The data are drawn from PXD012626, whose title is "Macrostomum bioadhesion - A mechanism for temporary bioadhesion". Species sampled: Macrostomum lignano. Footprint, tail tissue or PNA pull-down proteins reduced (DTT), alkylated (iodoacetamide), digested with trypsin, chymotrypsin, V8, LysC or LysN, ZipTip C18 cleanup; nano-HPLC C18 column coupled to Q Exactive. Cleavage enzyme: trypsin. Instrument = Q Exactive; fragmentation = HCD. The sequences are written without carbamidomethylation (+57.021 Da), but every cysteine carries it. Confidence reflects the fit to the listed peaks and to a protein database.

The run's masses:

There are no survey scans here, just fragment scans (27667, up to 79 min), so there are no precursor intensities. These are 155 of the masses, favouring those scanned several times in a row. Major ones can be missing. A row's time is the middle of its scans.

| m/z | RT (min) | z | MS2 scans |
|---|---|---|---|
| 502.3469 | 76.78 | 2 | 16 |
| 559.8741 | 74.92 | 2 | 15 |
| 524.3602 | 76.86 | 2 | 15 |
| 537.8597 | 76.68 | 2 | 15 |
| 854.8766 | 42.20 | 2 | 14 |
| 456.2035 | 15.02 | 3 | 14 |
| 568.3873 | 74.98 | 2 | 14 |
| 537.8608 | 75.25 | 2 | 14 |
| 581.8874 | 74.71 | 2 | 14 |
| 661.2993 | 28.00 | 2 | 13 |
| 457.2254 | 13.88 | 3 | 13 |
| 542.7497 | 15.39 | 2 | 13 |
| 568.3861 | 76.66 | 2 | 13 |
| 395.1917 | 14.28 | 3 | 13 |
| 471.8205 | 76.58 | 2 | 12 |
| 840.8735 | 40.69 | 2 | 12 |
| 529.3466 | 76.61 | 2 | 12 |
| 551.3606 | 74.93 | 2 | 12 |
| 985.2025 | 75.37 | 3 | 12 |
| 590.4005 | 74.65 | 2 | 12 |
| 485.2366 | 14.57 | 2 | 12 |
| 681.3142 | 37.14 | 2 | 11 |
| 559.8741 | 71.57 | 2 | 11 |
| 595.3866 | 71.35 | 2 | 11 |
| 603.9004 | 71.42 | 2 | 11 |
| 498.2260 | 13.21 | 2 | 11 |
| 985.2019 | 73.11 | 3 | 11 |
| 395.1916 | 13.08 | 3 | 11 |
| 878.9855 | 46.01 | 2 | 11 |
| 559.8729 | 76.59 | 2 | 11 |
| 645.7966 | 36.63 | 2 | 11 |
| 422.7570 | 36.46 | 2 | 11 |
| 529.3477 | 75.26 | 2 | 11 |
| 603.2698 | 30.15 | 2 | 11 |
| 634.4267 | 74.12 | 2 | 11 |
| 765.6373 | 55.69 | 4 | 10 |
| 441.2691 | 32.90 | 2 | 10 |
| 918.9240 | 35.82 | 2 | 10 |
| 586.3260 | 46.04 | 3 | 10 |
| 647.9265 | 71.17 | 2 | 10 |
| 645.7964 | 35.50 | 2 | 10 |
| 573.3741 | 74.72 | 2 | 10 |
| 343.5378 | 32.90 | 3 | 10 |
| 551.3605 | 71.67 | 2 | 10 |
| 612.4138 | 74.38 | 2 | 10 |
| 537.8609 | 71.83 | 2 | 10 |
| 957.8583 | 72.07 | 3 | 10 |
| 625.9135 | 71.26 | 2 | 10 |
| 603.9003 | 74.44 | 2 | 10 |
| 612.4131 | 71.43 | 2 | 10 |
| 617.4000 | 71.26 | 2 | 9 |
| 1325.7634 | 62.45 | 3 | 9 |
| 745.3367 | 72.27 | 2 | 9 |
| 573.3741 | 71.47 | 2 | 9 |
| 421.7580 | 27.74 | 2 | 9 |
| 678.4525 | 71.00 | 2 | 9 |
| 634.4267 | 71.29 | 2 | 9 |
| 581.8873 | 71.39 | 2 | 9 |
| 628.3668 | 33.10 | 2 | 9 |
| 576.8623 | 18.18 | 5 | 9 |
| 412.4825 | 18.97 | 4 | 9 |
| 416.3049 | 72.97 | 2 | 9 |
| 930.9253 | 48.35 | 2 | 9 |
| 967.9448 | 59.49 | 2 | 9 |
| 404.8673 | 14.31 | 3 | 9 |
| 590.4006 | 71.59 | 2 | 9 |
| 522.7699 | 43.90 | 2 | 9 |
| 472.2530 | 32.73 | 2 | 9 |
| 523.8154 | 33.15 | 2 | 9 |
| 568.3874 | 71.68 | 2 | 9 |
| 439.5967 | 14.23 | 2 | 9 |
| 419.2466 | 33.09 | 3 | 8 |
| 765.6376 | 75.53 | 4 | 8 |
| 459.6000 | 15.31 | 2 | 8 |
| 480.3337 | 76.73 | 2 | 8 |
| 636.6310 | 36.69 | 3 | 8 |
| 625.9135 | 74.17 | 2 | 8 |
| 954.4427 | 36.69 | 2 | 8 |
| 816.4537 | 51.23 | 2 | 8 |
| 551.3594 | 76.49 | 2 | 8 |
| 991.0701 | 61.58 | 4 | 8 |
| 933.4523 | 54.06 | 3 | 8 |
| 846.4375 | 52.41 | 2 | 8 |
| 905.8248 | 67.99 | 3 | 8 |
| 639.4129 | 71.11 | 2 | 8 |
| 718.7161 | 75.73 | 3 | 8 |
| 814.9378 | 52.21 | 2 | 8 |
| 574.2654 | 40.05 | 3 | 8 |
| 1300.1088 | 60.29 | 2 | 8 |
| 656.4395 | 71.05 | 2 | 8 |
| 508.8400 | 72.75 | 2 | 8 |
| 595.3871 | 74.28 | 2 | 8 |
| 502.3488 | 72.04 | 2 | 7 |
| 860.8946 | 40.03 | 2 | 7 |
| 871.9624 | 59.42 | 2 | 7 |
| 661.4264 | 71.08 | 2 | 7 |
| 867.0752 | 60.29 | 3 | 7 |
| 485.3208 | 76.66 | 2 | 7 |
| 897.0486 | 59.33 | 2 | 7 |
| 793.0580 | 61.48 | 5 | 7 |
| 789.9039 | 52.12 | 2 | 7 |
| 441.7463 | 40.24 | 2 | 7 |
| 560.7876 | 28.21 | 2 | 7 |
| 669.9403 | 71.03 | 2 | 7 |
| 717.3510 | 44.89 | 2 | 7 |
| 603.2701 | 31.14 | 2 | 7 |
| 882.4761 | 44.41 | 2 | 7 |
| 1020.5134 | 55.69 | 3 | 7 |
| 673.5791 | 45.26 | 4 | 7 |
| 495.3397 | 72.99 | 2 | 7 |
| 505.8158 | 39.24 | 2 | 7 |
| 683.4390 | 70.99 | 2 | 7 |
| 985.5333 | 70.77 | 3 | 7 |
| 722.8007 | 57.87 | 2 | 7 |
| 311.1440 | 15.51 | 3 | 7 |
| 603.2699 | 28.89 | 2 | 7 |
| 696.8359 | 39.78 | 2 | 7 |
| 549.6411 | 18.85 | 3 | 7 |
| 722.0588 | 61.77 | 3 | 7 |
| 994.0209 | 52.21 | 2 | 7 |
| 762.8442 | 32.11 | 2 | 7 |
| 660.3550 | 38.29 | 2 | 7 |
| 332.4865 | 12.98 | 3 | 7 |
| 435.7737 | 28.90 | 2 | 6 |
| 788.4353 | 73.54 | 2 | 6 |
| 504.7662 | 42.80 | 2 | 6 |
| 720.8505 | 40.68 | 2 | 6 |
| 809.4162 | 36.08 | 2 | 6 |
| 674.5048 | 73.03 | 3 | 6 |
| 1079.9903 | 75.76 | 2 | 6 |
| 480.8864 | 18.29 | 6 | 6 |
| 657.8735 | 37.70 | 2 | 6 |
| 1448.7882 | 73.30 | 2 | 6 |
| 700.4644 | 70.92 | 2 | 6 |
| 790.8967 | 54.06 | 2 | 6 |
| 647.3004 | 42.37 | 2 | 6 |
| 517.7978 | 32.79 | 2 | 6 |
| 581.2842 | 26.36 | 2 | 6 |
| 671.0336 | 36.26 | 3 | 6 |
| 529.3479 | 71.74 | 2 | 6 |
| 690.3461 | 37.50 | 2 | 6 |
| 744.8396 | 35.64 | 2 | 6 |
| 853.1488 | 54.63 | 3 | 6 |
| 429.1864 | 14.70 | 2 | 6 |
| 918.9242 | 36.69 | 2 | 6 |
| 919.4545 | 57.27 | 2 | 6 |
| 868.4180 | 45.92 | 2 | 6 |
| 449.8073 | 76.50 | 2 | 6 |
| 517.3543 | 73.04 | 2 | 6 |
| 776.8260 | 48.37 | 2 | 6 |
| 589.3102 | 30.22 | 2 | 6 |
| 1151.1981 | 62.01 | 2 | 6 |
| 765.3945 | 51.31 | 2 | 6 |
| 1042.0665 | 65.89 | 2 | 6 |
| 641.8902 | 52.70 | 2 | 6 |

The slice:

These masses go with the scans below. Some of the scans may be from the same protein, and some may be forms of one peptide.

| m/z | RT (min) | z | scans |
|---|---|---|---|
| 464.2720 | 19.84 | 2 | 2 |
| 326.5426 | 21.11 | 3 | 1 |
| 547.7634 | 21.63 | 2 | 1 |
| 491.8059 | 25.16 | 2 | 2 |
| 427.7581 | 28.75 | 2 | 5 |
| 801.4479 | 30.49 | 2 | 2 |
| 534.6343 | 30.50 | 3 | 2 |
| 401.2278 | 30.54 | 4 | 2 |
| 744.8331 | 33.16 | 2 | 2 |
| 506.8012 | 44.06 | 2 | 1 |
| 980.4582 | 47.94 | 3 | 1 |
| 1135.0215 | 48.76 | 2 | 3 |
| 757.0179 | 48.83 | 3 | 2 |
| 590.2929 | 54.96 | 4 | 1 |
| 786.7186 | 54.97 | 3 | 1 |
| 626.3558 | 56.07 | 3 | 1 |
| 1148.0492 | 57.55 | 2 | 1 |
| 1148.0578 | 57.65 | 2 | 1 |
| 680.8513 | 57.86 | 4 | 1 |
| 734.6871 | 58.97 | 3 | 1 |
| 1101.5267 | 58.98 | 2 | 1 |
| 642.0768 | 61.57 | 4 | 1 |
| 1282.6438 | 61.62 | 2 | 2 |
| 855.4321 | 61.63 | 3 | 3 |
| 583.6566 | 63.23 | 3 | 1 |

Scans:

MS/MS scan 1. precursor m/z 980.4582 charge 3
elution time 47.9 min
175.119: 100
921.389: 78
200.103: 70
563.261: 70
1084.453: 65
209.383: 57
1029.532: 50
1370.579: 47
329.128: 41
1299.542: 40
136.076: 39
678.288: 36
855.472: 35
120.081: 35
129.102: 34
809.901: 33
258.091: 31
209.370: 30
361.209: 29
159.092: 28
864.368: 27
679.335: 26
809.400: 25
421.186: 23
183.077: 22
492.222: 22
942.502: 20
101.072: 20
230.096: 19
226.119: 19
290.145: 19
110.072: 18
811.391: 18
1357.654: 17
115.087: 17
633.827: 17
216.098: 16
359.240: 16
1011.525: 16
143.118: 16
Peak assignments: 175.119 (y1 +R), 290.145 (y2 +D), 421.186 (y3 +M), 492.222 (y4 +A), 563.261 (y5 +A), 678.288 (y6 +D), 864.368 (y7 +W), 921.389 (y8 +G), 1084.453 (y9 +Y), 1299.542 (y11 +SQ), 1370.579 (y12 +A), 200.103 (b2 +AQ), 855.472 (b8), 942.502 (b9 +S), 1029.532 (b10 +S), 1357.654 (b13 +PCA), 679.335 (b13++), 183.077 (b2-NH3), 1011.525 (b10-H2O), 216.098 (internal SQ), 230.096 (internal PC-CO), 258.091 (internal PC), 329.128 (internal PCA), 101.072 (immonium Q), 136.076 (immonium Y), 159.092 (immonium W)
Candidate sequences:
* AQISDRLASSPCALVASQYGWDAAMDR (90%)

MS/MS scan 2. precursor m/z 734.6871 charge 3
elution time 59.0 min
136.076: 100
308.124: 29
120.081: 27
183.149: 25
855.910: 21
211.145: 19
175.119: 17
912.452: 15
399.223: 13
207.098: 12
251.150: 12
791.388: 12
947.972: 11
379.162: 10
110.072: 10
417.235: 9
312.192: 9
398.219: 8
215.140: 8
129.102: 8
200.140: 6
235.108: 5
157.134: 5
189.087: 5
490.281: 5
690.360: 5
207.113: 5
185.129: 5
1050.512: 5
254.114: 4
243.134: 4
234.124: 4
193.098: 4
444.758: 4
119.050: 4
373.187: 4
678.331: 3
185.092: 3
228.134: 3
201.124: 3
Peak assignments: 175.119 (y1 +R), 490.281 (y4 +AML), 444.758 (y7++ +RLE), 690.360 (y12++), 791.388 (y14++ +DS), 855.910 (y15++ +E), 912.452 (y16++ +L), 947.972 (y17++ +A), 308.124 (b3 +SGY), 379.162 (b4 +A), 157.134 (internal AL-CO), 185.129 (internal AL), 207.113 (internal YA-CO), 215.140 (internal LE-CO), 235.108 (internal YA), 243.134 (internal LE), 120.081 (immonium F), 136.076 (immonium Y)
Candidate sequences:
* SGYALEDSSGFAERLEAMLR (90%)

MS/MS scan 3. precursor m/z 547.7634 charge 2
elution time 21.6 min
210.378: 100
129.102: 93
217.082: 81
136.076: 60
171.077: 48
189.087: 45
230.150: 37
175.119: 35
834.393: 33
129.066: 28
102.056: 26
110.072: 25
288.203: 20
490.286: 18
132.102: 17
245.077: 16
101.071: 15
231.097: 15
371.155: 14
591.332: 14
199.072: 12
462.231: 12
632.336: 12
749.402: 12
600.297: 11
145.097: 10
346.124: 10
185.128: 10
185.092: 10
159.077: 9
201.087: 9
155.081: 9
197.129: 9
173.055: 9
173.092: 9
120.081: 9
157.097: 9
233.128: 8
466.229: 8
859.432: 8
Peak assignments: 132.102 (y1 +L), 490.286 (y4 +KTE), 591.332 (y5 +T), 749.402 (y7 +SA), 217.082 (b2 +TD), 346.124 (b3 +E), 834.393 (b8), 199.072 (b2-H2O), 189.087 (a2), 102.056 (immonium E)
Candidate sequences:
* TDESATKTEL (95%)

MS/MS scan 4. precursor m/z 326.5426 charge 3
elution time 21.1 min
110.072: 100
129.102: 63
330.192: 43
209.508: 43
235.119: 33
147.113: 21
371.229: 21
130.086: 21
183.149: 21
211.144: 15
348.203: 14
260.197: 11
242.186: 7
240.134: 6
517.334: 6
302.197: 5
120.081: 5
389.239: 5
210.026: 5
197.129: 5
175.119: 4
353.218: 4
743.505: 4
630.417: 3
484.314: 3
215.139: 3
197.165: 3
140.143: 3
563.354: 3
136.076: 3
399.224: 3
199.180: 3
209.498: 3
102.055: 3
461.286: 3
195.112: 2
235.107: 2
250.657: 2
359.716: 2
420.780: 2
Peak assignments: 147.113 (y1 +K), 260.197 (y2 +L), 389.239 (y3 +E), 517.334 (y4 +K), 630.417 (y5 +I), 743.505 (y6 +L), 420.780 (y7++ +P), 235.119 (b2 +HP), 348.203 (b3 +L), 461.286 (b4 +I), 359.716 (b6++ +KE), 129.102 (y1-H2O), 130.086 (y1-NH3), 242.186 (y2-H2O), 371.229 (y3-H2O), 250.657 (y4-NH3++), 330.192 (b3-H2O), 183.149 (internal PL-CO), 211.144 (internal PL), 484.314 (internal LIKE), 102.055 (immonium E), 110.072 (immonium H)
Candidate sequences:
* HPLIKELK (99%)

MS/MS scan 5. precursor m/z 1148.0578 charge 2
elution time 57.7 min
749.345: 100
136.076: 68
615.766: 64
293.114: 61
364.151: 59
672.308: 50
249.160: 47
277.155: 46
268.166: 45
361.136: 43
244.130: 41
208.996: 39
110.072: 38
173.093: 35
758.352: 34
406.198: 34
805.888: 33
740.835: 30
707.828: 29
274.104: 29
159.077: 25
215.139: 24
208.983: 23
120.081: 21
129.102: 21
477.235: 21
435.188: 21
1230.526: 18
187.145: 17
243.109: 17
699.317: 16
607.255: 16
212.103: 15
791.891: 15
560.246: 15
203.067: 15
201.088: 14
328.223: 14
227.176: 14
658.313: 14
Peak assignments: 159.077 (b2 +SA), 274.104 (b3 +D), 361.136 (b4 +S), 1230.526 (b12), 615.766 (b12++), 672.308 (b13++ +L), 707.828 (b14++ +A), 758.352 (b15++ +T), 173.093 (y2-H2O), 244.130 (y3-H2O), 607.255 (b12-NH3++), 699.317 (b14-NH3++), 749.345 (b15-H2O++), 805.888 (b16-H2O++), 187.145 (internal TI-CO), 201.088 (internal EA), 203.067 (internal DS), 215.139 (internal TI), 227.176 (internal IL), 243.109 (internal NQ), 249.160 (internal LY-CO), 277.155 (internal LY), 293.114 (internal YE), 328.223 (internal TIL), 364.151 (internal YEA), 406.198 (internal LYE), 435.188 (internal YEAA), 477.235 (internal LYEA), 136.076 (immonium Y)
Candidate sequences:
* SADSPDDKTANQLATILYEAAT (70%)

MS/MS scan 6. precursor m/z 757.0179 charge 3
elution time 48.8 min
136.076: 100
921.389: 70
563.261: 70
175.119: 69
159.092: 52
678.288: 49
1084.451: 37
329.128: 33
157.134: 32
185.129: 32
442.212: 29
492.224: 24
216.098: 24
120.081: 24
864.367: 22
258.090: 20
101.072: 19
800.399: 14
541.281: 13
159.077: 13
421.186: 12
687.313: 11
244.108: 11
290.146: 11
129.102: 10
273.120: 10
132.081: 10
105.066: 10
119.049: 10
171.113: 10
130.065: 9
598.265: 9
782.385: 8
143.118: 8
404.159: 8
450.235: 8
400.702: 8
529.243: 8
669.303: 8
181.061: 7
Against scan 1, this peptide measures about 670.32 Da lighter. The peaks in common include scan 1's y2, y3, y4, y5, y6, y7, y8 and y9.
Peak assignments: 175.119 (y1 +R), 290.146 (y2 +D), 421.186 (y3 +M), 492.224 (y4 +A), 563.261 (y5 +A), 678.288 (y6 +D), 864.367 (y7 +W), 921.389 (y8 +G), 1084.451 (y9 +Y), 185.129 (b2 +LA), 687.313 (b7), 800.399 (b8 +L), 273.120 (y2-NH3), 404.159 (y3-NH3), 598.265 (b6-H2O), 669.303 (b7-H2O), 782.385 (b8-H2O), 157.134 (a2), 143.118 (internal VA-CO), 159.077 (internal AS), 171.113 (internal VA), 216.098 (internal SQ), 244.108 (internal GW), 258.090 (internal PC), 329.128 (internal PCA), 442.212 (internal PCAL), 541.281 (internal PCALV), 101.072 (immonium Q), 136.076 (immonium Y), 159.092 (immonium W)
Candidate sequences:
* LASSPCALVASQYGWDAAMDR (99%)

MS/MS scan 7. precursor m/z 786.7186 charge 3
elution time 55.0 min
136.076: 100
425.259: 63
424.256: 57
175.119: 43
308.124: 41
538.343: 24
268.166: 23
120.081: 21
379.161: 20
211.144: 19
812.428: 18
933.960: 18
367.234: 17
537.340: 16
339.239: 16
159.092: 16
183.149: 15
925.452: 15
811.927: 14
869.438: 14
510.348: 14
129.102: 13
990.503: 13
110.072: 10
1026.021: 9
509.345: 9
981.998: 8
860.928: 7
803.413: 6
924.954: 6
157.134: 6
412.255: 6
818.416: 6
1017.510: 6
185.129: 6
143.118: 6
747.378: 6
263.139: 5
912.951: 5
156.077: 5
Against scan 2, this peptide measures about 156.09 Da heavier. The peaks in common include scan 2's b3, b4 and y1. Moved by the same mass, divided by the ion's charge: that scan's y14++ to 869.438 (y15++ here), y15++ to 933.960 (y16++ here), y16++ to 990.503 (y17++ here), y17++ to 1026.021 (y18++ here).
Peak assignments: 175.119 (y1 +R), 811.927 (y14++), 869.438 (y15++ +D), 933.960 (y16++ +E), 990.503 (y17++ +L), 1026.021 (y18++ +A), 308.124 (b3 +SGY), 379.161 (b4 +A), 803.413 (y14-NH3++), 860.928 (y15-NH3++), 924.954 (y16-H2O++), 925.452 (y16-NH3++), 981.998 (y17-NH3++), 1017.510 (y18-NH3++), 157.134 (internal AL-CO), 185.129 (internal AL), 120.081 (immonium F), 136.076 (immonium Y), 812.428 (y14++ isotope)
Candidate sequences:
* SGYALEDSSGFAERLEAMLRR (90%)

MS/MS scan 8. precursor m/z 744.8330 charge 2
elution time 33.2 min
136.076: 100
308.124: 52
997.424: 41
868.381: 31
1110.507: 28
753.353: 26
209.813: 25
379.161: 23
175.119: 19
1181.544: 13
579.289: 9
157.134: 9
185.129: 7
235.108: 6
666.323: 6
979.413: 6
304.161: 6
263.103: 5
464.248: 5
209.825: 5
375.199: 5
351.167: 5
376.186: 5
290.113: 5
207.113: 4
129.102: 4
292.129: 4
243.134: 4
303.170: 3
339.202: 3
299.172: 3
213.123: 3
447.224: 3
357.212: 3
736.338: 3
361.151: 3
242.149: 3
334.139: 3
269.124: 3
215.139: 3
Against scan 2, the neutral mass is about 713.39 Da lighter. Shared peaks include scan 2's b3, b4 and y1.
Peak assignments: 175.119 (y1 +R), 304.161 (y2 +E), 375.199 (y3 +A), 579.289 (y5 +GF), 666.323 (y6 +S), 753.353 (y7 +S), 868.381 (y8 +D), 997.424 (y9 +E), 1110.507 (y10 +L), 1181.544 (y11 +A), 308.124 (b3 +SGY), 379.161 (b4 +A), 979.413 (y9-H2O), 290.113 (b3-H2O), 361.151 (b4-H2O), 351.167 (a4), 157.134 (internal AL-CO), 185.129 (internal AL), 207.113 (internal YA-CO), 215.139 (internal LE-CO), 235.108 (internal YA), 243.134 (internal LE), 292.129 (internal GYA), 136.076 (immonium Y)
Candidate sequences:
* SGYALEDSSGFAER (99%)

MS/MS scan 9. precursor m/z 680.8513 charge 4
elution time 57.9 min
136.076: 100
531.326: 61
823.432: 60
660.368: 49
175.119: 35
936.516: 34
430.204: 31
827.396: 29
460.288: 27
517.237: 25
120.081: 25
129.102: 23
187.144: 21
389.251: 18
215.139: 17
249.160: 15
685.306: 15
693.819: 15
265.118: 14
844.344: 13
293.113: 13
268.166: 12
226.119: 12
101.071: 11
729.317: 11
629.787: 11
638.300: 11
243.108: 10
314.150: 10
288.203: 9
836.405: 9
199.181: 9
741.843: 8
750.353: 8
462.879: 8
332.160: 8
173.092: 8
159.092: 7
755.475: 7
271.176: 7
Peak assignments: 175.119 (y1 +R), 288.203 (y2 +L), 389.251 (y3 +T), 460.288 (y4 +A), 531.326 (y5 +A), 660.368 (y6 +E), 823.432 (y7 +Y), 936.516 (y8 +L), 430.204 (b4), 517.237 (b5 +S), 729.317 (b7 +PD), 844.344 (b8 +D), 629.787 (b12++), 693.819 (b13++ +Q), 462.879 (b13+++), 750.353 (b14++ +L), 836.405 (b16++ +AT), 271.176 (y2-NH3), 685.306 (b13-NH3++), 741.843 (b14-NH3++), 827.396 (b16-H2O++), 173.092 (internal TA), 187.144 (internal TI-CO), 215.139 (internal TI), 243.108 (internal NQ), 265.118 (internal YE-CO), 293.113 (internal YE), 101.071 (immonium Q), 136.076 (immonium Y)
Candidate sequences:
* RSADSPDDKTANQLATILYEAATLR (99%)

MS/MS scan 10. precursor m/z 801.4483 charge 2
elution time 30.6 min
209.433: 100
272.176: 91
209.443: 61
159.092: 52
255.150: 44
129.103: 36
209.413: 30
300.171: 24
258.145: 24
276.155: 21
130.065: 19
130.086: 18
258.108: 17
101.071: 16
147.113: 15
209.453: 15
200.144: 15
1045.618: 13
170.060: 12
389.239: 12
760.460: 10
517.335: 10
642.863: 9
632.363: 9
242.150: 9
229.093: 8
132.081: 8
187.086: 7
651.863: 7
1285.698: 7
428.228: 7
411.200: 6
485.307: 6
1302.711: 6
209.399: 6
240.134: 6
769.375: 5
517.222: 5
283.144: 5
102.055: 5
Peak assignments: 147.113 (y1 +K), 276.155 (y2 +E), 389.239 (y3 +I), 517.335 (y4 +K), 632.363 (y5 +D), 760.460 (y6 +K), 1045.618 (y9 +TAL), 1302.711 (y11 +QE), 651.863 (y11++), 300.171 (b2 +WL), 428.228 (b3 +Q), 129.103 (y1-H2O), 130.086 (y1-NH3), 258.145 (y2-H2O), 1285.698 (y11-NH3), 642.863 (y11-H2O++), 411.200 (b3-NH3), 272.176 (a2), 242.150 (internal LQ), 258.108 (internal QE), 485.307 (internal LKDK), 101.071 (immonium Q), 102.055 (immonium E), 159.092 (immonium W)
Candidate sequences:
* WLQETALKDKIEK (99%)

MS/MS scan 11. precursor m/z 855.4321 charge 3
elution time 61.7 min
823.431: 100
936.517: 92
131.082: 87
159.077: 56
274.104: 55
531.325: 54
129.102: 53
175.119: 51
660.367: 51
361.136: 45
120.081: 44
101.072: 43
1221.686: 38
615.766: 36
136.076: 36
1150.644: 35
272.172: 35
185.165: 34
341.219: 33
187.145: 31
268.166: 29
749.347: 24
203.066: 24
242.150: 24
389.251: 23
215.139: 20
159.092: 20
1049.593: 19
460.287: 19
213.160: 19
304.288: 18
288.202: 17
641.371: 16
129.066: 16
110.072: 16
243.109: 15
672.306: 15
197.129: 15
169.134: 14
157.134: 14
Relative to scan 9, the neutral mass is about 156.10 Da lighter. Shared peaks include that scan's y1, y2, y3, y4, y5, y6, y7 and y8. Moved by the same mass, divided by the ion's charge: scan 9's b4 to 274.104 (b3 here), b5 to 361.136 (b4 here), b13++ to 615.766 (b12++ here), b14++ to 672.306 (b13++ here).
Peak assignments: 175.119 (y1 +R), 288.202 (y2 +L), 389.251 (y3 +T), 460.287 (y4 +A), 531.325 (y5 +A), 660.367 (y6 +E), 823.431 (y7 +Y), 936.517 (y8 +L), 1049.593 (y9 +I), 1150.644 (y10 +T), 1221.686 (y11 +A), 159.077 (b2 +SA), 274.104 (b3 +D), 361.136 (b4 +S), 615.766 (b12++), 672.306 (b13++ +L), 749.347 (b15-H2O++), 131.082 (a2), 187.145 (internal TI-CO), 197.129 (internal TI-H2O), 203.066 (internal DS), 215.139 (internal TI), 242.150 (internal QL), 243.109 (internal NQ), 101.072 (immonium Q), 136.076 (immonium Y)
Candidate sequences:
* SADSPDDKTANQLATILYEAATLR (99%)

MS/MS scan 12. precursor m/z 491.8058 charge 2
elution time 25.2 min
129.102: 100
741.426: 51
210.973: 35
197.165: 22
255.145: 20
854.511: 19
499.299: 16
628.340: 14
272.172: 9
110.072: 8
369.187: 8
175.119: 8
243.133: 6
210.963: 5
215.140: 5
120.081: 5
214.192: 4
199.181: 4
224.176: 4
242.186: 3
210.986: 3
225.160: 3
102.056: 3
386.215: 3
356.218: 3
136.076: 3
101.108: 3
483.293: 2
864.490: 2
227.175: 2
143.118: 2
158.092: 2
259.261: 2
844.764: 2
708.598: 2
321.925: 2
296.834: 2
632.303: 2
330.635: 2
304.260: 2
Peak assignments: 175.119 (y1 +R), 272.172 (y2 +P), 386.215 (y3 +N), 499.299 (y4 +I), 628.340 (y5 +E), 741.426 (y6 +L), 854.511 (y7 +I), 242.186 (b2 +KI), 158.092 (y1-NH3), 255.145 (y2-NH3), 369.187 (y3-NH3), 224.176 (b2-H2O), 225.160 (b2-NH3), 101.108 (a1), 214.192 (a2), 483.293 (precursor-NH3++), 199.181 (internal IL-CO), 215.140 (internal LE-CO), 227.175 (internal IL), 243.133 (internal LE), 356.218 (internal ILE), 102.056 (immonium E)
Candidate sequences:
* KILEINPR (99%)

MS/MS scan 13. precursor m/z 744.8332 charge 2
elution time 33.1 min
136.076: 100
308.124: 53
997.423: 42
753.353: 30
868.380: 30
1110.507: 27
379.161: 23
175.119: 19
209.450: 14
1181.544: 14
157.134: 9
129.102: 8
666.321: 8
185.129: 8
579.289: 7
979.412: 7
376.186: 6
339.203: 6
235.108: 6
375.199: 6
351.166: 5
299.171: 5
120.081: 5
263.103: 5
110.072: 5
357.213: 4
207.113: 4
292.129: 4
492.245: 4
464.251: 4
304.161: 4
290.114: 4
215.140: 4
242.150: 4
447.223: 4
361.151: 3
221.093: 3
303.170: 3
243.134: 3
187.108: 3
Same precursor as scan 8 and at about the same time. Recurring here: scan 8's y3, y5, y6, y7, y8, y9, y10 and y11.
Peak assignments: 175.119 (y1 +R), 304.161 (y2 +E), 375.199 (y3 +A), 579.289 (y5 +GF), 666.321 (y6 +S), 753.353 (y7 +S), 868.380 (y8 +D), 997.423 (y9 +E), 1110.507 (y10 +L), 1181.544 (y11 +A), 308.124 (b3 +SGY), 379.161 (b4 +A), 492.245 (b5 +L), 979.412 (y9-H2O), 290.114 (b3-H2O), 361.151 (b4-H2O), 351.166 (a4), 464.251 (a5), 157.134 (internal AL-CO), 185.129 (internal AL), 207.113 (internal YA-CO), 215.140 (internal LE-CO), 221.093 (internal GY), 235.108 (internal YA), 243.134 (internal LE), 292.129 (internal GYA), 120.081 (immonium F), 136.076 (immonium Y)
Candidate sequences:
* SGYALEDSSGFAER (99%)

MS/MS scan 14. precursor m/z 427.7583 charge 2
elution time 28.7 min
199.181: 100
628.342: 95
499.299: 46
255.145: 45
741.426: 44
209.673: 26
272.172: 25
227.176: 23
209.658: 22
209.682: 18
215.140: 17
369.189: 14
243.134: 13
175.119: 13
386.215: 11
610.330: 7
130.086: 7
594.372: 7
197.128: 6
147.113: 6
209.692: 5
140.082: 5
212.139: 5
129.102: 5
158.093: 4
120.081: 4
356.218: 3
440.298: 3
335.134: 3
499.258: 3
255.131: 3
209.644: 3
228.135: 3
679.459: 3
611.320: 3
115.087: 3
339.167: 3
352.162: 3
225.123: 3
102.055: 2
Compared with scan 12, this peptide measures about 128.09 Da lighter. Shared peaks include that scan's y1, y2, y3, y4, y5 and y6.
Peak assignments: 175.119 (y1 +R), 272.172 (y2 +P), 386.215 (y3 +N), 499.299 (y4 +I), 628.342 (y5 +E), 741.426 (y6 +L), 227.176 (b2 +IL), 356.218 (b3 +E), 158.093 (y1-NH3), 255.145 (y2-NH3), 369.189 (y3-NH3), 610.330 (y5-H2O), 611.320 (y5-NH3), 199.181 (a2), 215.140 (internal LE-CO), 225.123 (internal LE-H2O), 228.135 (internal IN), 243.134 (internal LE), 102.055 (immonium E)
Candidate sequences:
* ILEINPR (99%)

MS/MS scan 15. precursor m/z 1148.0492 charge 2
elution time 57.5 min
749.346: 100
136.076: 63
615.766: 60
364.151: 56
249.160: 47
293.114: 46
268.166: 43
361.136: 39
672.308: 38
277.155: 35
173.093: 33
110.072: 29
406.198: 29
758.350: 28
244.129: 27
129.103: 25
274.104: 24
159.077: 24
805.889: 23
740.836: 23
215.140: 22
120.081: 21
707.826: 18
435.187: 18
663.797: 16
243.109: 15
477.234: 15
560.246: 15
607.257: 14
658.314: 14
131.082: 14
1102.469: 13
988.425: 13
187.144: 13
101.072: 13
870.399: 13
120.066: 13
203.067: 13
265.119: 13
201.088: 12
Relative to scan 11, the neutral mass is about 269.19 Da lighter. The peaks in common include that scan's b2, b3, b4, b12++ and b13++.
Peak assignments: 120.066 (y1 +T), 159.077 (b2 +SA), 274.104 (b3 +D), 361.136 (b4 +S), 988.425 (b10), 1102.469 (b11 +N), 615.766 (b12++ +Q), 672.308 (b13++ +L), 707.826 (b14++ +A), 758.350 (b15++ +T), 173.093 (y2-H2O), 244.129 (y3-H2O), 607.257 (b12-NH3++), 663.797 (b13-NH3++), 749.346 (b15-H2O++), 805.889 (b16-H2O++), 131.082 (a2), 187.144 (internal TI-CO), 201.088 (internal EA), 203.067 (internal DS), 215.140 (internal TI), 243.109 (internal NQ), 249.160 (internal LY-CO), 265.119 (internal YE-CO), 277.155 (internal LY), 293.114 (internal YE), 364.151 (internal YEA), 406.198 (internal LYE), 435.187 (internal YEAA), 477.234 (internal LYEA), 101.072 (immonium Q), 136.076 (immonium Y)
Candidate sequences:
* SADSPDDKTANQLATILYEAAT (90%)

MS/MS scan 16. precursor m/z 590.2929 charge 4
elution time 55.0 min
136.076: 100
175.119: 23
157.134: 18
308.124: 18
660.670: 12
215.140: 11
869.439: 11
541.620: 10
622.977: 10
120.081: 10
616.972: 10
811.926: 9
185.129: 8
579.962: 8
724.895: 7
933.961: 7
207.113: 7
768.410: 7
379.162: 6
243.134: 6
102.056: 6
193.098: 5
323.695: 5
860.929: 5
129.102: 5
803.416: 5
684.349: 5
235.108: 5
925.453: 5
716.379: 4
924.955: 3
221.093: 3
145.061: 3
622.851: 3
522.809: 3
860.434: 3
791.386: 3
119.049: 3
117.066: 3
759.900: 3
The same neutral mass as scan 7, at another charge and at about the same time. Shared peaks include scan 7's b3, b4, y1, y14++, y15++ and y16++.
Peak assignments: 175.119 (y1 +R), 323.695 (y5++), 522.809 (y8++ +RLE), 622.851 (y10++ +AE), 724.895 (y12++ +GF), 768.410 (y13++ +S), 811.926 (y14++ +S), 541.620 (y14+++), 869.439 (y15++ +D), 579.962 (y15+++), 933.961 (y16++ +E), 622.977 (y16+++), 660.670 (y17+++ +L), 684.349 (y18+++ +A), 145.061 (b2 +SG), 308.124 (b3 +Y), 379.162 (b4 +A), 716.379 (y12-NH3++), 759.900 (y13-NH3++), 803.416 (y14-NH3++), 860.434 (y15-H2O++), 860.929 (y15-NH3++), 924.955 (y16-H2O++), 925.453 (y16-NH3++), 117.066 (a2), 157.134 (internal AL-CO), 185.129 (internal AL), 193.098 (internal GY-CO), 207.113 (internal YA-CO), 215.140 (internal LE-CO), 221.093 (internal GY), 235.108 (internal YA), 243.134 (internal LE), 102.056 (immonium E), 120.081 (immonium F), 136.076 (immonium Y)
Candidate sequences:
* SGYALEDSSGFAERLEAMLRR (99%)

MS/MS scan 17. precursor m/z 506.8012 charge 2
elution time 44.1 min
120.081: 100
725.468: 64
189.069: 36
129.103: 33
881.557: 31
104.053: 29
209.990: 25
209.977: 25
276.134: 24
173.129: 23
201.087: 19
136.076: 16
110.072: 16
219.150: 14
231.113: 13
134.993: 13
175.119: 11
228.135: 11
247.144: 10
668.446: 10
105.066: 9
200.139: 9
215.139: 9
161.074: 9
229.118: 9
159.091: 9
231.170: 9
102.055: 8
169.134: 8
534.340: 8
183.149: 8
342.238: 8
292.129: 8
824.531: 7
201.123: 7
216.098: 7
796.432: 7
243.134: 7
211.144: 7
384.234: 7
Peak assignments: 342.238 (y3 +PLL), 668.446 (y6 +GIR), 725.468 (y7 +G), 824.531 (y8 +V), 881.557 (y9 +G), 189.069 (b2 +MG), 161.074 (a2), 228.135 (internal GGI), 384.234 (internal GGIR), 104.053 (immonium M)
Candidate sequences:
* MGVGGIRPLL (99%)

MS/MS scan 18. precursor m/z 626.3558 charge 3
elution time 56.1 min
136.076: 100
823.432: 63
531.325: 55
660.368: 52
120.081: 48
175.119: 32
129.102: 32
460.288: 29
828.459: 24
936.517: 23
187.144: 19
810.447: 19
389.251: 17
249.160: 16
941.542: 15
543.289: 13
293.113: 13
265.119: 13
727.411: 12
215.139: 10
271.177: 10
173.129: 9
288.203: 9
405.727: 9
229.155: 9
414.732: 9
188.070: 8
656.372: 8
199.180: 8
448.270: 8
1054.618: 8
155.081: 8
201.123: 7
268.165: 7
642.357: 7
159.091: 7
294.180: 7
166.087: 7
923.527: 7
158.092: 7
Compared with scan 11, this peptide measures about 687.23 Da lighter. Recurring here: scan 11's y1, y2, y3, y4, y5, y6, y7 and y8.
Peak assignments: 175.119 (y1 +R), 288.203 (y2 +L), 389.251 (y3 +T), 460.288 (y4 +A), 531.325 (y5 +A), 660.368 (y6 +E), 823.432 (y7 +Y), 936.517 (y8 +L), 543.289 (b5), 656.372 (b6 +L), 727.411 (b7 +A), 828.459 (b8 +T), 414.732 (b8++), 941.542 (b9 +I), 1054.618 (b10 +L), 158.092 (y1-NH3), 271.177 (y2-NH3), 642.357 (y6-H2O), 810.447 (b8-H2O), 405.727 (b8-H2O++), 923.527 (b9-H2O), 187.144 (internal TI-CO), 215.139 (internal TI), 265.119 (internal YE-CO), 293.113 (internal YE), 136.076 (immonium Y)
Candidate sequences:
* KTANQLATILYEAATLR (99%)

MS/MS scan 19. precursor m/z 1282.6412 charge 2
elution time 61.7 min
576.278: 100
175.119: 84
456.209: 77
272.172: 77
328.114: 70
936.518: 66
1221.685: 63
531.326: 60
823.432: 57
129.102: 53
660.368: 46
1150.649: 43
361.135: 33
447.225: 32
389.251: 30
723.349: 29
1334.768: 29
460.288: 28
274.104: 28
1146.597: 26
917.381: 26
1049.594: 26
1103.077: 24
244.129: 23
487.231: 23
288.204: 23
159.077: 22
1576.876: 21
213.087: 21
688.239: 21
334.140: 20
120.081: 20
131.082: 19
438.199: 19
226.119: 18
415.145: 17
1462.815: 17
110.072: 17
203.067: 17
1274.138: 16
Same neutral mass as scan 11, in a different charge state and at about the same time. The peaks in common include scan 11's y4, y5, y6, y7, y8, y9, y10 and y11.
Peak assignments: 175.119 (y1 +R), 288.204 (y2 +L), 389.251 (y3 +T), 460.288 (y4 +A), 531.326 (y5 +A), 660.368 (y6 +E), 823.432 (y7 +Y), 936.518 (y8 +L), 1049.594 (y9 +I), 1150.649 (y10 +T), 1221.685 (y11 +A), 1334.768 (y12 +L), 1462.815 (y13 +Q), 1576.876 (y14 +N), 159.077 (b2 +SA), 274.104 (b3 +D), 361.135 (b4 +S), 688.239 (b7 +PDD), 917.381 (b9 +KT), 131.082 (a2), 1274.138 (precursor-NH3++), 203.067 (internal DS), 213.087 (internal PD), 244.129 (internal DK), 328.114 (internal PDD), 415.145 (internal DSPD), 456.209 (internal PDDK)
Candidate sequences:
* SADSPDDKTANQLATILYEAATLR (99%)

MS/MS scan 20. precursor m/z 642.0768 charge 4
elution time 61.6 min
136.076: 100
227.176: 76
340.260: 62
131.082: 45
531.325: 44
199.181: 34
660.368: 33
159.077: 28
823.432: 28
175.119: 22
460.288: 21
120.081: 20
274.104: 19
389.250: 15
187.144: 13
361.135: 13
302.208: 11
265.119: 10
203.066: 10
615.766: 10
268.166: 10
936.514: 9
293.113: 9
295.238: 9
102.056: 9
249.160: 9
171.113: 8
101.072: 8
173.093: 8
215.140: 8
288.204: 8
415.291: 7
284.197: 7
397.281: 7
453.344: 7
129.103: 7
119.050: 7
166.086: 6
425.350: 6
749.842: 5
Peak assignments: 175.119 (y1 +R), 288.204 (y2 +L), 389.250 (y3 +T), 460.288 (y4 +A), 531.325 (y5 +A), 660.368 (y6 +E), 823.432 (y7 +Y), 936.514 (y8 +L), 159.077 (b2 +SA), 274.104 (b3 +D), 361.135 (b4 +S), 615.766 (b12++), 749.842 (b15-NH3++), 131.082 (a2), 173.093 (internal TA), 187.144 (internal TI-CO), 199.181 (internal IL-CO), 203.066 (internal DS), 215.140 (internal TI), 227.176 (internal IL), 265.119 (internal YE-CO), 293.113 (internal YE), 101.072 (immonium Q), 102.056 (immonium E), 136.076 (immonium Y)
Candidate sequences:
* SADSPDDKTANQLATILYEAATLR as its M+1 isotope (99%)

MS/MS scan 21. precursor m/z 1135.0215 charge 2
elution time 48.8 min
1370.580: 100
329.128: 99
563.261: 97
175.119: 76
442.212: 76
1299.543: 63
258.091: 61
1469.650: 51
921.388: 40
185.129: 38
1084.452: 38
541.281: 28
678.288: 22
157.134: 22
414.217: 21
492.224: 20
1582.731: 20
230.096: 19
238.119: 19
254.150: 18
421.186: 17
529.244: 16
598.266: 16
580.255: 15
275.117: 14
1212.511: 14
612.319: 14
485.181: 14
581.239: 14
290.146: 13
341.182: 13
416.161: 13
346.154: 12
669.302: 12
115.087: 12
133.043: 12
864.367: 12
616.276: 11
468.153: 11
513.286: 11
The same neutral mass as scan 6, at another charge and at about the same time. The peaks in common include that scan's y2, y3, y4, y5, y6, y7, y8 and y9.
Peak assignments: 175.119 (y1 +R), 290.146 (y2 +D), 421.186 (y3 +M), 492.224 (y4 +A), 563.261 (y5 +A), 678.288 (y6 +D), 864.367 (y7 +W), 921.388 (y8 +G), 1084.452 (y9 +Y), 1212.511 (y10 +Q), 1299.543 (y11 +S), 1370.580 (y12 +A), 1469.650 (y13 +V), 1582.731 (y14 +L), 185.129 (b2 +LA), 616.276 (b6), 254.150 (b3-H2O), 341.182 (b4-H2O), 598.266 (b6-H2O), 669.302 (b7-H2O), 157.134 (a2), 230.096 (internal PC-CO), 258.091 (internal PC), 329.128 (internal PCA), 416.161 (internal SPCA), 442.212 (internal PCAL), 541.281 (internal PCALV), 612.319 (internal PCALVA), 133.043 (immonium C(cam))
Candidate sequences:
* LASSPCALVASQYGWDAAMDR (99%)

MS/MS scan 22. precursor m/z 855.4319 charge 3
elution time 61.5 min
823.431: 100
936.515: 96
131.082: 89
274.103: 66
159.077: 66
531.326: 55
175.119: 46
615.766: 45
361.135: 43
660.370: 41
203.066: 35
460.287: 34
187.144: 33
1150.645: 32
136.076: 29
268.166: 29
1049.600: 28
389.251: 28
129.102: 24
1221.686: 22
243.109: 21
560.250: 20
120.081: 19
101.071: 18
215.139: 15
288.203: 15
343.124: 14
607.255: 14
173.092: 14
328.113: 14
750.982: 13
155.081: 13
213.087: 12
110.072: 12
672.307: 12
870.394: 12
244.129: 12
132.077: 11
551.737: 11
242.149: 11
Same precursor as scan 11 and at about the same time. Recurring here: that scan's y4, y5, y6, y7, y8, y9, y10 and y11.
Peak assignments: 175.119 (y1 +R), 288.203 (y2 +L), 389.251 (y3 +T), 460.287 (y4 +A), 531.326 (y5 +A), 660.370 (y6 +E), 823.431 (y7 +Y), 936.515 (y8 +L), 1049.600 (y9 +I), 1150.645 (y10 +T), 1221.686 (y11 +A), 159.077 (b2 +SA), 274.103 (b3 +D), 361.135 (b4 +S), 551.737 (b11++), 615.766 (b12++ +Q), 672.307 (b13++ +L), 343.124 (b4-H2O), 607.255 (b12-NH3++), 131.082 (a2), 155.081 (internal TA-H2O), 173.092 (internal TA), 187.144 (internal TI-CO), 203.066 (internal DS), 213.087 (internal PD), 215.139 (internal TI), 242.149 (internal QL), 243.109 (internal NQ), 244.129 (internal DK), 328.113 (internal PDD), 101.071 (immonium Q), 136.076 (immonium Y)
Candidate sequences:
* SADSPDDKTANQLATILYEAATLR (99%)

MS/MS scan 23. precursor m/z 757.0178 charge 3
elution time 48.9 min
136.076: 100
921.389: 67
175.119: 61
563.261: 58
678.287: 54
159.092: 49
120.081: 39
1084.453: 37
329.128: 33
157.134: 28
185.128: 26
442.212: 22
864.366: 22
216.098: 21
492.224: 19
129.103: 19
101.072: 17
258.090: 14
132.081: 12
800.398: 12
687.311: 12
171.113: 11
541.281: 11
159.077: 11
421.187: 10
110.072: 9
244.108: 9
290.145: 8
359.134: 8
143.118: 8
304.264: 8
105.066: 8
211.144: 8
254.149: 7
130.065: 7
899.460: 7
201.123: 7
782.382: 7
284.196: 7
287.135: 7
Same precursor as scan 6 and at about the same time. Shared peaks include scan 6's y2, y3, y4, y5, y6, y7, y8 and y9.
Peak assignments: 175.119 (y1 +R), 290.145 (y2 +D), 421.187 (y3 +M), 492.224 (y4 +A), 563.261 (y5 +A), 678.287 (y6 +D), 864.366 (y7 +W), 921.389 (y8 +G), 1084.453 (y9 +Y), 185.128 (b2 +LA), 687.311 (b7), 800.398 (b8 +L), 899.460 (b9 +V), 254.149 (b3-H2O), 782.382 (b8-H2O), 157.134 (a2), 143.118 (internal VA-CO), 159.077 (internal AS), 171.113 (internal VA), 216.098 (internal SQ), 244.108 (internal GW), 258.090 (internal PC), 284.196 (internal ALV), 287.135 (internal ASQ), 329.128 (internal PCA), 359.134 (internal GWD), 442.212 (internal PCAL), 541.281 (internal PCALV), 101.072 (immonium Q), 136.076 (immonium Y), 159.092 (immonium W)
Candidate sequences:
* LASSPCALVASQYGWDAAMDR (99%)

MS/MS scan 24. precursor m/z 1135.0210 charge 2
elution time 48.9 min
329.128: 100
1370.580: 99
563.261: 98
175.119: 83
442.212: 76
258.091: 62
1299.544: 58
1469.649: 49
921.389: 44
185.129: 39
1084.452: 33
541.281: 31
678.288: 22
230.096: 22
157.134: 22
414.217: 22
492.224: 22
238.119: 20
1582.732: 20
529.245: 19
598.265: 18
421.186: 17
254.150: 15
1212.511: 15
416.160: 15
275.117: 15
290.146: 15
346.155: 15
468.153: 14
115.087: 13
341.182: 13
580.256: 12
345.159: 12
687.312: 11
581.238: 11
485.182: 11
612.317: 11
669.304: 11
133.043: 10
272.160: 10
Same precursor as scan 21 and at about the same time. Shared peaks include that scan's y6, y8, y9, y10, y11, y12, y13 and y14.
Peak assignments: 175.119 (y1 +R), 290.146 (y2 +D), 421.186 (y3 +M), 492.224 (y4 +A), 563.261 (y5 +A), 678.288 (y6 +D), 921.389 (y8 +GW), 1084.452 (y9 +Y), 1212.511 (y10 +Q), 1299.544 (y11 +S), 1370.580 (y12 +A), 1469.649 (y13 +V), 1582.732 (y14 +L), 185.129 (b2 +LA), 272.160 (b3 +S), 687.312 (b7), 254.150 (b3-H2O), 341.182 (b4-H2O), 598.265 (b6-H2O), 669.304 (b7-H2O), 157.134 (a2), 230.096 (internal PC-CO), 258.091 (internal PC), 329.128 (internal PCA), 345.159 (internal CAL), 416.160 (internal SPCA), 442.212 (internal PCAL), 541.281 (internal PCALV), 612.317 (internal PCALVA), 133.043 (immonium C(cam))
Candidate sequences:
* LASSPCALVASQYGWDAAMDR (99%)

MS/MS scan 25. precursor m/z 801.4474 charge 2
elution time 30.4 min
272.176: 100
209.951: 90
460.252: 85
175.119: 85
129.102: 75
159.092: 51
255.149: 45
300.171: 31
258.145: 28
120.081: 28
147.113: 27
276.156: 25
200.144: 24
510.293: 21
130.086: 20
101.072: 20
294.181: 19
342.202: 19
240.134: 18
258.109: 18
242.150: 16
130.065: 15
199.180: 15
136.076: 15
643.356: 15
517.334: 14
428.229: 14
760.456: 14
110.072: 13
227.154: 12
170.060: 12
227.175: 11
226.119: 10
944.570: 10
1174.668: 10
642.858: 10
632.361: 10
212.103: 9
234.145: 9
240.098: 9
Same precursor as scan 10 and at about the same time. Recurring here: scan 10's b2, b3, y1, y2, y4, y5 and y6.
Peak assignments: 147.113 (y1 +K), 276.156 (y2 +E), 517.334 (y4 +KI), 632.361 (y5 +D), 760.456 (y6 +K), 944.570 (y8 +AL), 1174.668 (y10 +ET), 300.171 (b2 +WL), 428.229 (b3 +Q), 129.102 (y1-H2O), 130.086 (y1-NH3), 258.145 (y2-H2O), 642.858 (y11-H2O++), 643.356 (y11-NH3++), 272.176 (a2), 101.072 (immonium Q), 159.092 (immonium W)
Candidate sequences:
* WLQETALKDKIEK (99%)

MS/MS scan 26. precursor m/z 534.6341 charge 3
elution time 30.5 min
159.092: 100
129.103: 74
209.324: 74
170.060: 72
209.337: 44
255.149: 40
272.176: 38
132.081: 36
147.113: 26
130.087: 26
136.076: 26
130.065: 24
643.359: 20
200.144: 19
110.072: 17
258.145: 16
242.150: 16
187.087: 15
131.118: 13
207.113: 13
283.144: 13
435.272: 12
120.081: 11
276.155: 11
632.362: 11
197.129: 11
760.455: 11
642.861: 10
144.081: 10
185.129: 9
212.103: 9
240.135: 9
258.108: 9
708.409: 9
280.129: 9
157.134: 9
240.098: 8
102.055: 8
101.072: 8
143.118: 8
Same neutral mass as scan 25, in a different charge state and at about the same time. Shared peaks include that scan's y1, y2, y5 and y6.
Peak assignments: 147.113 (y1 +K), 276.155 (y2 +E), 632.362 (y5 +DKI), 760.455 (y6 +K), 708.409 (y12++), 129.103 (y1-H2O), 130.087 (y1-NH3), 258.145 (y2-H2O), 642.861 (y11-H2O++), 643.359 (y11-NH3++), 272.176 (a2), 101.072 (immonium Q), 102.055 (immonium E), 159.092 (immonium W)
Candidate sequences:
* WLQETALKDKIEK (90%)

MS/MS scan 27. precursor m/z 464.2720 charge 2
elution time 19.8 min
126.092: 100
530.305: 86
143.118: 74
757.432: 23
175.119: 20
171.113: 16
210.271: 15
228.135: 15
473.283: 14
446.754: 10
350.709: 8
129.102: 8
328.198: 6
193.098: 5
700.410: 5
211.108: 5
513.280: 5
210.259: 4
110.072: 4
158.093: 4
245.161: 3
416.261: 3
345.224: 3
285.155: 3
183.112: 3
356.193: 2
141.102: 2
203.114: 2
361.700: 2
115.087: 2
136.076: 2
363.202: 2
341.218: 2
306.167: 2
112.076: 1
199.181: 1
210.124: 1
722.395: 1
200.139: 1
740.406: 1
Peak assignments: 175.119 (y1 +R), 473.283 (y4 +AIN), 530.305 (y5 +G), 700.410 (y7 +LG), 350.709 (y7++), 228.135 (b2 +VQ), 341.218 (b3 +L), 158.093 (y1-NH3), 513.280 (y5-NH3), 210.124 (b2-H2O), 211.108 (b2-NH3), 200.139 (a2), 356.193 (internal QLGG)
Candidate sequences:
* VQLGGAINR (98%)

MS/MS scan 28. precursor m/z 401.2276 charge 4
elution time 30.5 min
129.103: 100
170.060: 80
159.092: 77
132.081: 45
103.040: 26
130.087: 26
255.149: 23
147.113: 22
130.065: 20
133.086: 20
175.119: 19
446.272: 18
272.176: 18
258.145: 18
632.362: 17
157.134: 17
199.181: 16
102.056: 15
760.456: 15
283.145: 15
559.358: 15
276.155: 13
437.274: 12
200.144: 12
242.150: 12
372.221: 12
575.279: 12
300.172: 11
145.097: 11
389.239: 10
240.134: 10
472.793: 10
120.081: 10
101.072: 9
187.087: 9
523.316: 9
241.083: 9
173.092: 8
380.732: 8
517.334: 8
The same neutral mass as scan 10, at another charge and at about the same time. Shared peaks include scan 10's b2, y1, y2, y3, y4, y5 and y6.
Peak assignments: 147.113 (y1 +K), 276.155 (y2 +E), 389.239 (y3 +I), 517.334 (y4 +K), 632.362 (y5 +D), 760.456 (y6 +K), 380.732 (y6++), 437.274 (y7++ +L), 472.793 (y8++ +A), 523.316 (y9++ +T), 300.172 (b2 +WL), 129.103 (y1-H2O), 130.087 (y1-NH3), 258.145 (y2-H2O), 372.221 (y6-NH3++), 272.176 (a2), 101.072 (immonium Q), 102.056 (immonium E), 159.092 (immonium W)
Candidate sequences:
* WLQETALKDKIEK (99%)

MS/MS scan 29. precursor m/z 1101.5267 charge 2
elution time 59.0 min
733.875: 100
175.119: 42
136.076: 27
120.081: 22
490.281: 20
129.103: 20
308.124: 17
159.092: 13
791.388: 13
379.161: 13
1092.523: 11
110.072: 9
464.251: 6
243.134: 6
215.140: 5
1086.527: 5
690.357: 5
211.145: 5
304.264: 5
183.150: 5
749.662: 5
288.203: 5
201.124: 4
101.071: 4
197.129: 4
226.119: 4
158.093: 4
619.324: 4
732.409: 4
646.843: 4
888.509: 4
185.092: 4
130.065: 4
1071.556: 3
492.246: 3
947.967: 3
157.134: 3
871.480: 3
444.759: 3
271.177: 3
The same neutral mass as scan 2, in a different charge state and at about the same time. Shared peaks include scan 2's b3, b4, y1, y4, y12++, y14++ and y17++.
Peak assignments: 175.119 (y1 +R), 288.203 (y2 +L), 490.281 (y4 +AM), 619.324 (y5 +E), 732.409 (y6 +L), 888.509 (y7 +R), 646.843 (y11++), 690.357 (y12++ +S), 733.875 (y13++ +S), 791.388 (y14++ +D), 947.967 (y17++ +ALE), 308.124 (b3 +SGY), 379.161 (b4 +A), 492.246 (b5 +L), 158.093 (y1-NH3), 271.177 (y2-NH3), 871.480 (y7-NH3), 1071.556 (y9-NH3), 464.251 (a5), 1092.523 (precursor-H2O++), 215.140 (internal LE-CO), 243.134 (internal LE), 120.081 (immonium F), 136.076 (immonium Y)
Candidate sequences:
* SGYALEDSSGFAERLEAMLR (99%)

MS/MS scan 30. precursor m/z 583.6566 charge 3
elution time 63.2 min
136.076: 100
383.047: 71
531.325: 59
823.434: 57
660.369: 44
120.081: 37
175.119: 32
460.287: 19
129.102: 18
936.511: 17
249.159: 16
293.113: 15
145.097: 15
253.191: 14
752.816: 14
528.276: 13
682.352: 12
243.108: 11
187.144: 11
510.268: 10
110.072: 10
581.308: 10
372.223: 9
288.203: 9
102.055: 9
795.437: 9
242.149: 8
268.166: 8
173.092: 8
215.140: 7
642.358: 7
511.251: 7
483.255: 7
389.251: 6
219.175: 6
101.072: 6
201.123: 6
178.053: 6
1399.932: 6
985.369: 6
Against scan 18, this peptide measures about 128.10 Da lighter. The peaks in common include that scan's y1, y2, y3, y4, y5, y6, y7 and y8. Moved by the same mass: that scan's b6 to 528.276 (b5 here).
Peak assignments: 175.119 (y1 +R), 288.203 (y2 +L), 389.251 (y3 +T), 460.287 (y4 +A), 531.325 (y5 +A), 660.369 (y6 +E), 823.434 (y7 +Y), 936.511 (y8 +L), 173.092 (b2 +TA), 528.276 (b5 +NQL), 372.223 (y3-NH3), 642.358 (y6-H2O), 510.268 (b5-H2O), 511.251 (b5-NH3), 581.308 (b6-H2O), 682.352 (b7-H2O), 795.437 (b8-H2O), 145.097 (a2), 187.144 (internal TI-CO), 215.140 (internal TI), 242.149 (internal QL), 243.108 (internal NQ), 293.113 (internal YE), 101.072 (immonium Q), 102.055 (immonium E), 136.076 (immonium Y)
Candidate sequences:
* TANQLATILYEAATLR (99%)

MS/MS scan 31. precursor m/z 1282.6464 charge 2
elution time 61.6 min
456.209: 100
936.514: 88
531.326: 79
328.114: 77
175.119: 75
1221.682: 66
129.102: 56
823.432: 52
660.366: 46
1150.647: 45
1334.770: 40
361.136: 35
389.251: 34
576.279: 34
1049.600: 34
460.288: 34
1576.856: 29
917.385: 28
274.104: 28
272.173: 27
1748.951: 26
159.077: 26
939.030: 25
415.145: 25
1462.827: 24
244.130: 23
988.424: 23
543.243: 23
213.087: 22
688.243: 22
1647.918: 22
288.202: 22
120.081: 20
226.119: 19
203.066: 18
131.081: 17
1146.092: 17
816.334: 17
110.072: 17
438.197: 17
The same neutral mass as scan 11, at another charge and at about the same time. Shared peaks include that scan's y4, y5, y6, y7, y8, y9, y10 and y11.
Peak assignments: 175.119 (y1 +R), 288.202 (y2 +L), 389.251 (y3 +T), 460.288 (y4 +A), 531.326 (y5 +A), 660.366 (y6 +E), 823.432 (y7 +Y), 936.514 (y8 +L), 1049.600 (y9 +I), 1150.647 (y10 +T), 1221.682 (y11 +A), 1334.770 (y12 +L), 1462.827 (y13 +Q), 1647.918 (y15 +AN), 1748.951 (y16 +T), 939.030 (y17++ +K), 1146.092 (y21++), 159.077 (b2 +SA), 274.104 (b3 +D), 361.136 (b4 +S), 688.243 (b7 +PDD), 816.334 (b8 +K), 917.385 (b9 +T), 988.424 (b10 +A), 131.081 (a2), 203.066 (internal DS), 213.087 (internal PD), 244.130 (internal DK), 328.114 (internal PDD), 415.145 (internal DSPD), 456.209 (internal PDDK)
Candidate sequences:
* SADSPDDKTANQLATILYEAATLR (99%)

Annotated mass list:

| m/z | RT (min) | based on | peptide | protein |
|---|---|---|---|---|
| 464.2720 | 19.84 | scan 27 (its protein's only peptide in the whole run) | VQLGGAINR | WSC domain-containing protein (A0A1I8JC28) (rests on one peptide) |
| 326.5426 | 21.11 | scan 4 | HPLIKELK | Histidine kinase/HSP90-like ATPase domain-containing protein (A0A267DA48) |
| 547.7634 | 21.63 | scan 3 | TDESATKTEL | Histidine kinase/HSP90-like ATPase domain-containing protein (A0A267DA48) |
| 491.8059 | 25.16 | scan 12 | KILEINPR | Histidine kinase/HSP90-like ATPase domain-containing protein (A0A267DA48) |
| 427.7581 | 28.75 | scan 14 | ILEINPR | Histidine kinase/HSP90-like ATPase domain-containing protein (A0A267DA48) |
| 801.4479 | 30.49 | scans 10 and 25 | WLQETALKDKIEK | Histidine kinase/HSP90-like ATPase domain-containing protein (A0A267DA48) |
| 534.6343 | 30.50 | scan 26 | WLQETALKDKIEK | Histidine kinase/HSP90-like ATPase domain-containing protein (A0A267DA48) |
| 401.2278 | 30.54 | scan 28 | WLQETALKDKIEK | Histidine kinase/HSP90-like ATPase domain-containing protein (A0A267DA48) |
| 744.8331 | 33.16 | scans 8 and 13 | SGYALEDSSGFAER | Histidine kinase/HSP90-like ATPase domain-containing protein (A0A267DA48) |
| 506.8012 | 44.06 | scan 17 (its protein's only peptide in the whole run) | MGVGGIRPLL | Uncharacterized protein (A0A267E942) (rests on one peptide) |
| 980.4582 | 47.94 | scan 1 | AQISDRLASSPCALVASQYGWDAAMDR | Histidine kinase/HSP90-like ATPase domain-containing protein (A0A267DA48) |
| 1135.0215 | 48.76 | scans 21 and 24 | LASSPCALVASQYGWDAAMDR | Histidine kinase/HSP90-like ATPase domain-containing protein (A0A267DA48) |
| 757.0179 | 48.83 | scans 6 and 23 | LASSPCALVASQYGWDAAMDR | Histidine kinase/HSP90-like ATPase domain-containing protein (A0A267DA48) |
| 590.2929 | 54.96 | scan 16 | SGYALEDSSGFAERLEAMLRR | Histidine kinase/HSP90-like ATPase domain-containing protein (A0A267DA48) |
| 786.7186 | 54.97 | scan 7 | SGYALEDSSGFAERLEAMLRR | Histidine kinase/HSP90-like ATPase domain-containing protein (A0A267DA48) |
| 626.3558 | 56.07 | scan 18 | KTANQLATILYEAATLR | Histidine kinase/HSP90-like ATPase domain-containing protein (A0A267DA48) |
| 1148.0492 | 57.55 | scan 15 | SADSPDDKTANQLATILYEAAT | Histidine kinase/HSP90-like ATPase domain-containing protein (A0A267DA48) |
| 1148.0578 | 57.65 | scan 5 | SADSPDDKTANQLATILYEAAT (uncertain) | Histidine kinase/HSP90-like ATPase domain-containing protein (A0A267DA48), if the peptide is right |
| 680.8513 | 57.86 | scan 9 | RSADSPDDKTANQLATILYEAATLR | Histidine kinase/HSP90-like ATPase domain-containing protein (A0A267DA48) |
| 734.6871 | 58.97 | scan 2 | SGYALEDSSGFAERLEAMLR | Histidine kinase/HSP90-like ATPase domain-containing protein (A0A267DA48) |
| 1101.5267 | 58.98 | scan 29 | SGYALEDSSGFAERLEAMLR | Histidine kinase/HSP90-like ATPase domain-containing protein (A0A267DA48) |
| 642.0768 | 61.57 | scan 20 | SADSPDDKTANQLATILYEAATLR as its M+1 isotope | Histidine kinase/HSP90-like ATPase domain-containing protein (A0A267DA48) |
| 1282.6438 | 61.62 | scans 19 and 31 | SADSPDDKTANQLATILYEAATLR | Histidine kinase/HSP90-like ATPase domain-containing protein (A0A267DA48) |
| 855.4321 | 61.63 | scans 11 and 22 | SADSPDDKTANQLATILYEAATLR | Histidine kinase/HSP90-like ATPase domain-containing protein (A0A267DA48) |
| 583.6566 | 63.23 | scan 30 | TANQLATILYEAATLR | Histidine kinase/HSP90-like ATPase domain-containing protein (A0A267DA48) |

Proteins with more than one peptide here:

- Scans 1, 2, 3, 4, 6, 7, 8, 9, 10, 11, 12, 13, 14, 15, 16, 18, 19, 20, 21, 22, 23, 24, 25, 26, 28, 29, 30 and 31: 15 peptides of Histidine kinase/HSP90-like ATPase domain-containing protein (BOX15_Mlig026879g3, A0A267DA48). These scans cover residues 621-660, 683-698, 700-745 and 777-786 of its 786 residues. Scan 5 may belong here too.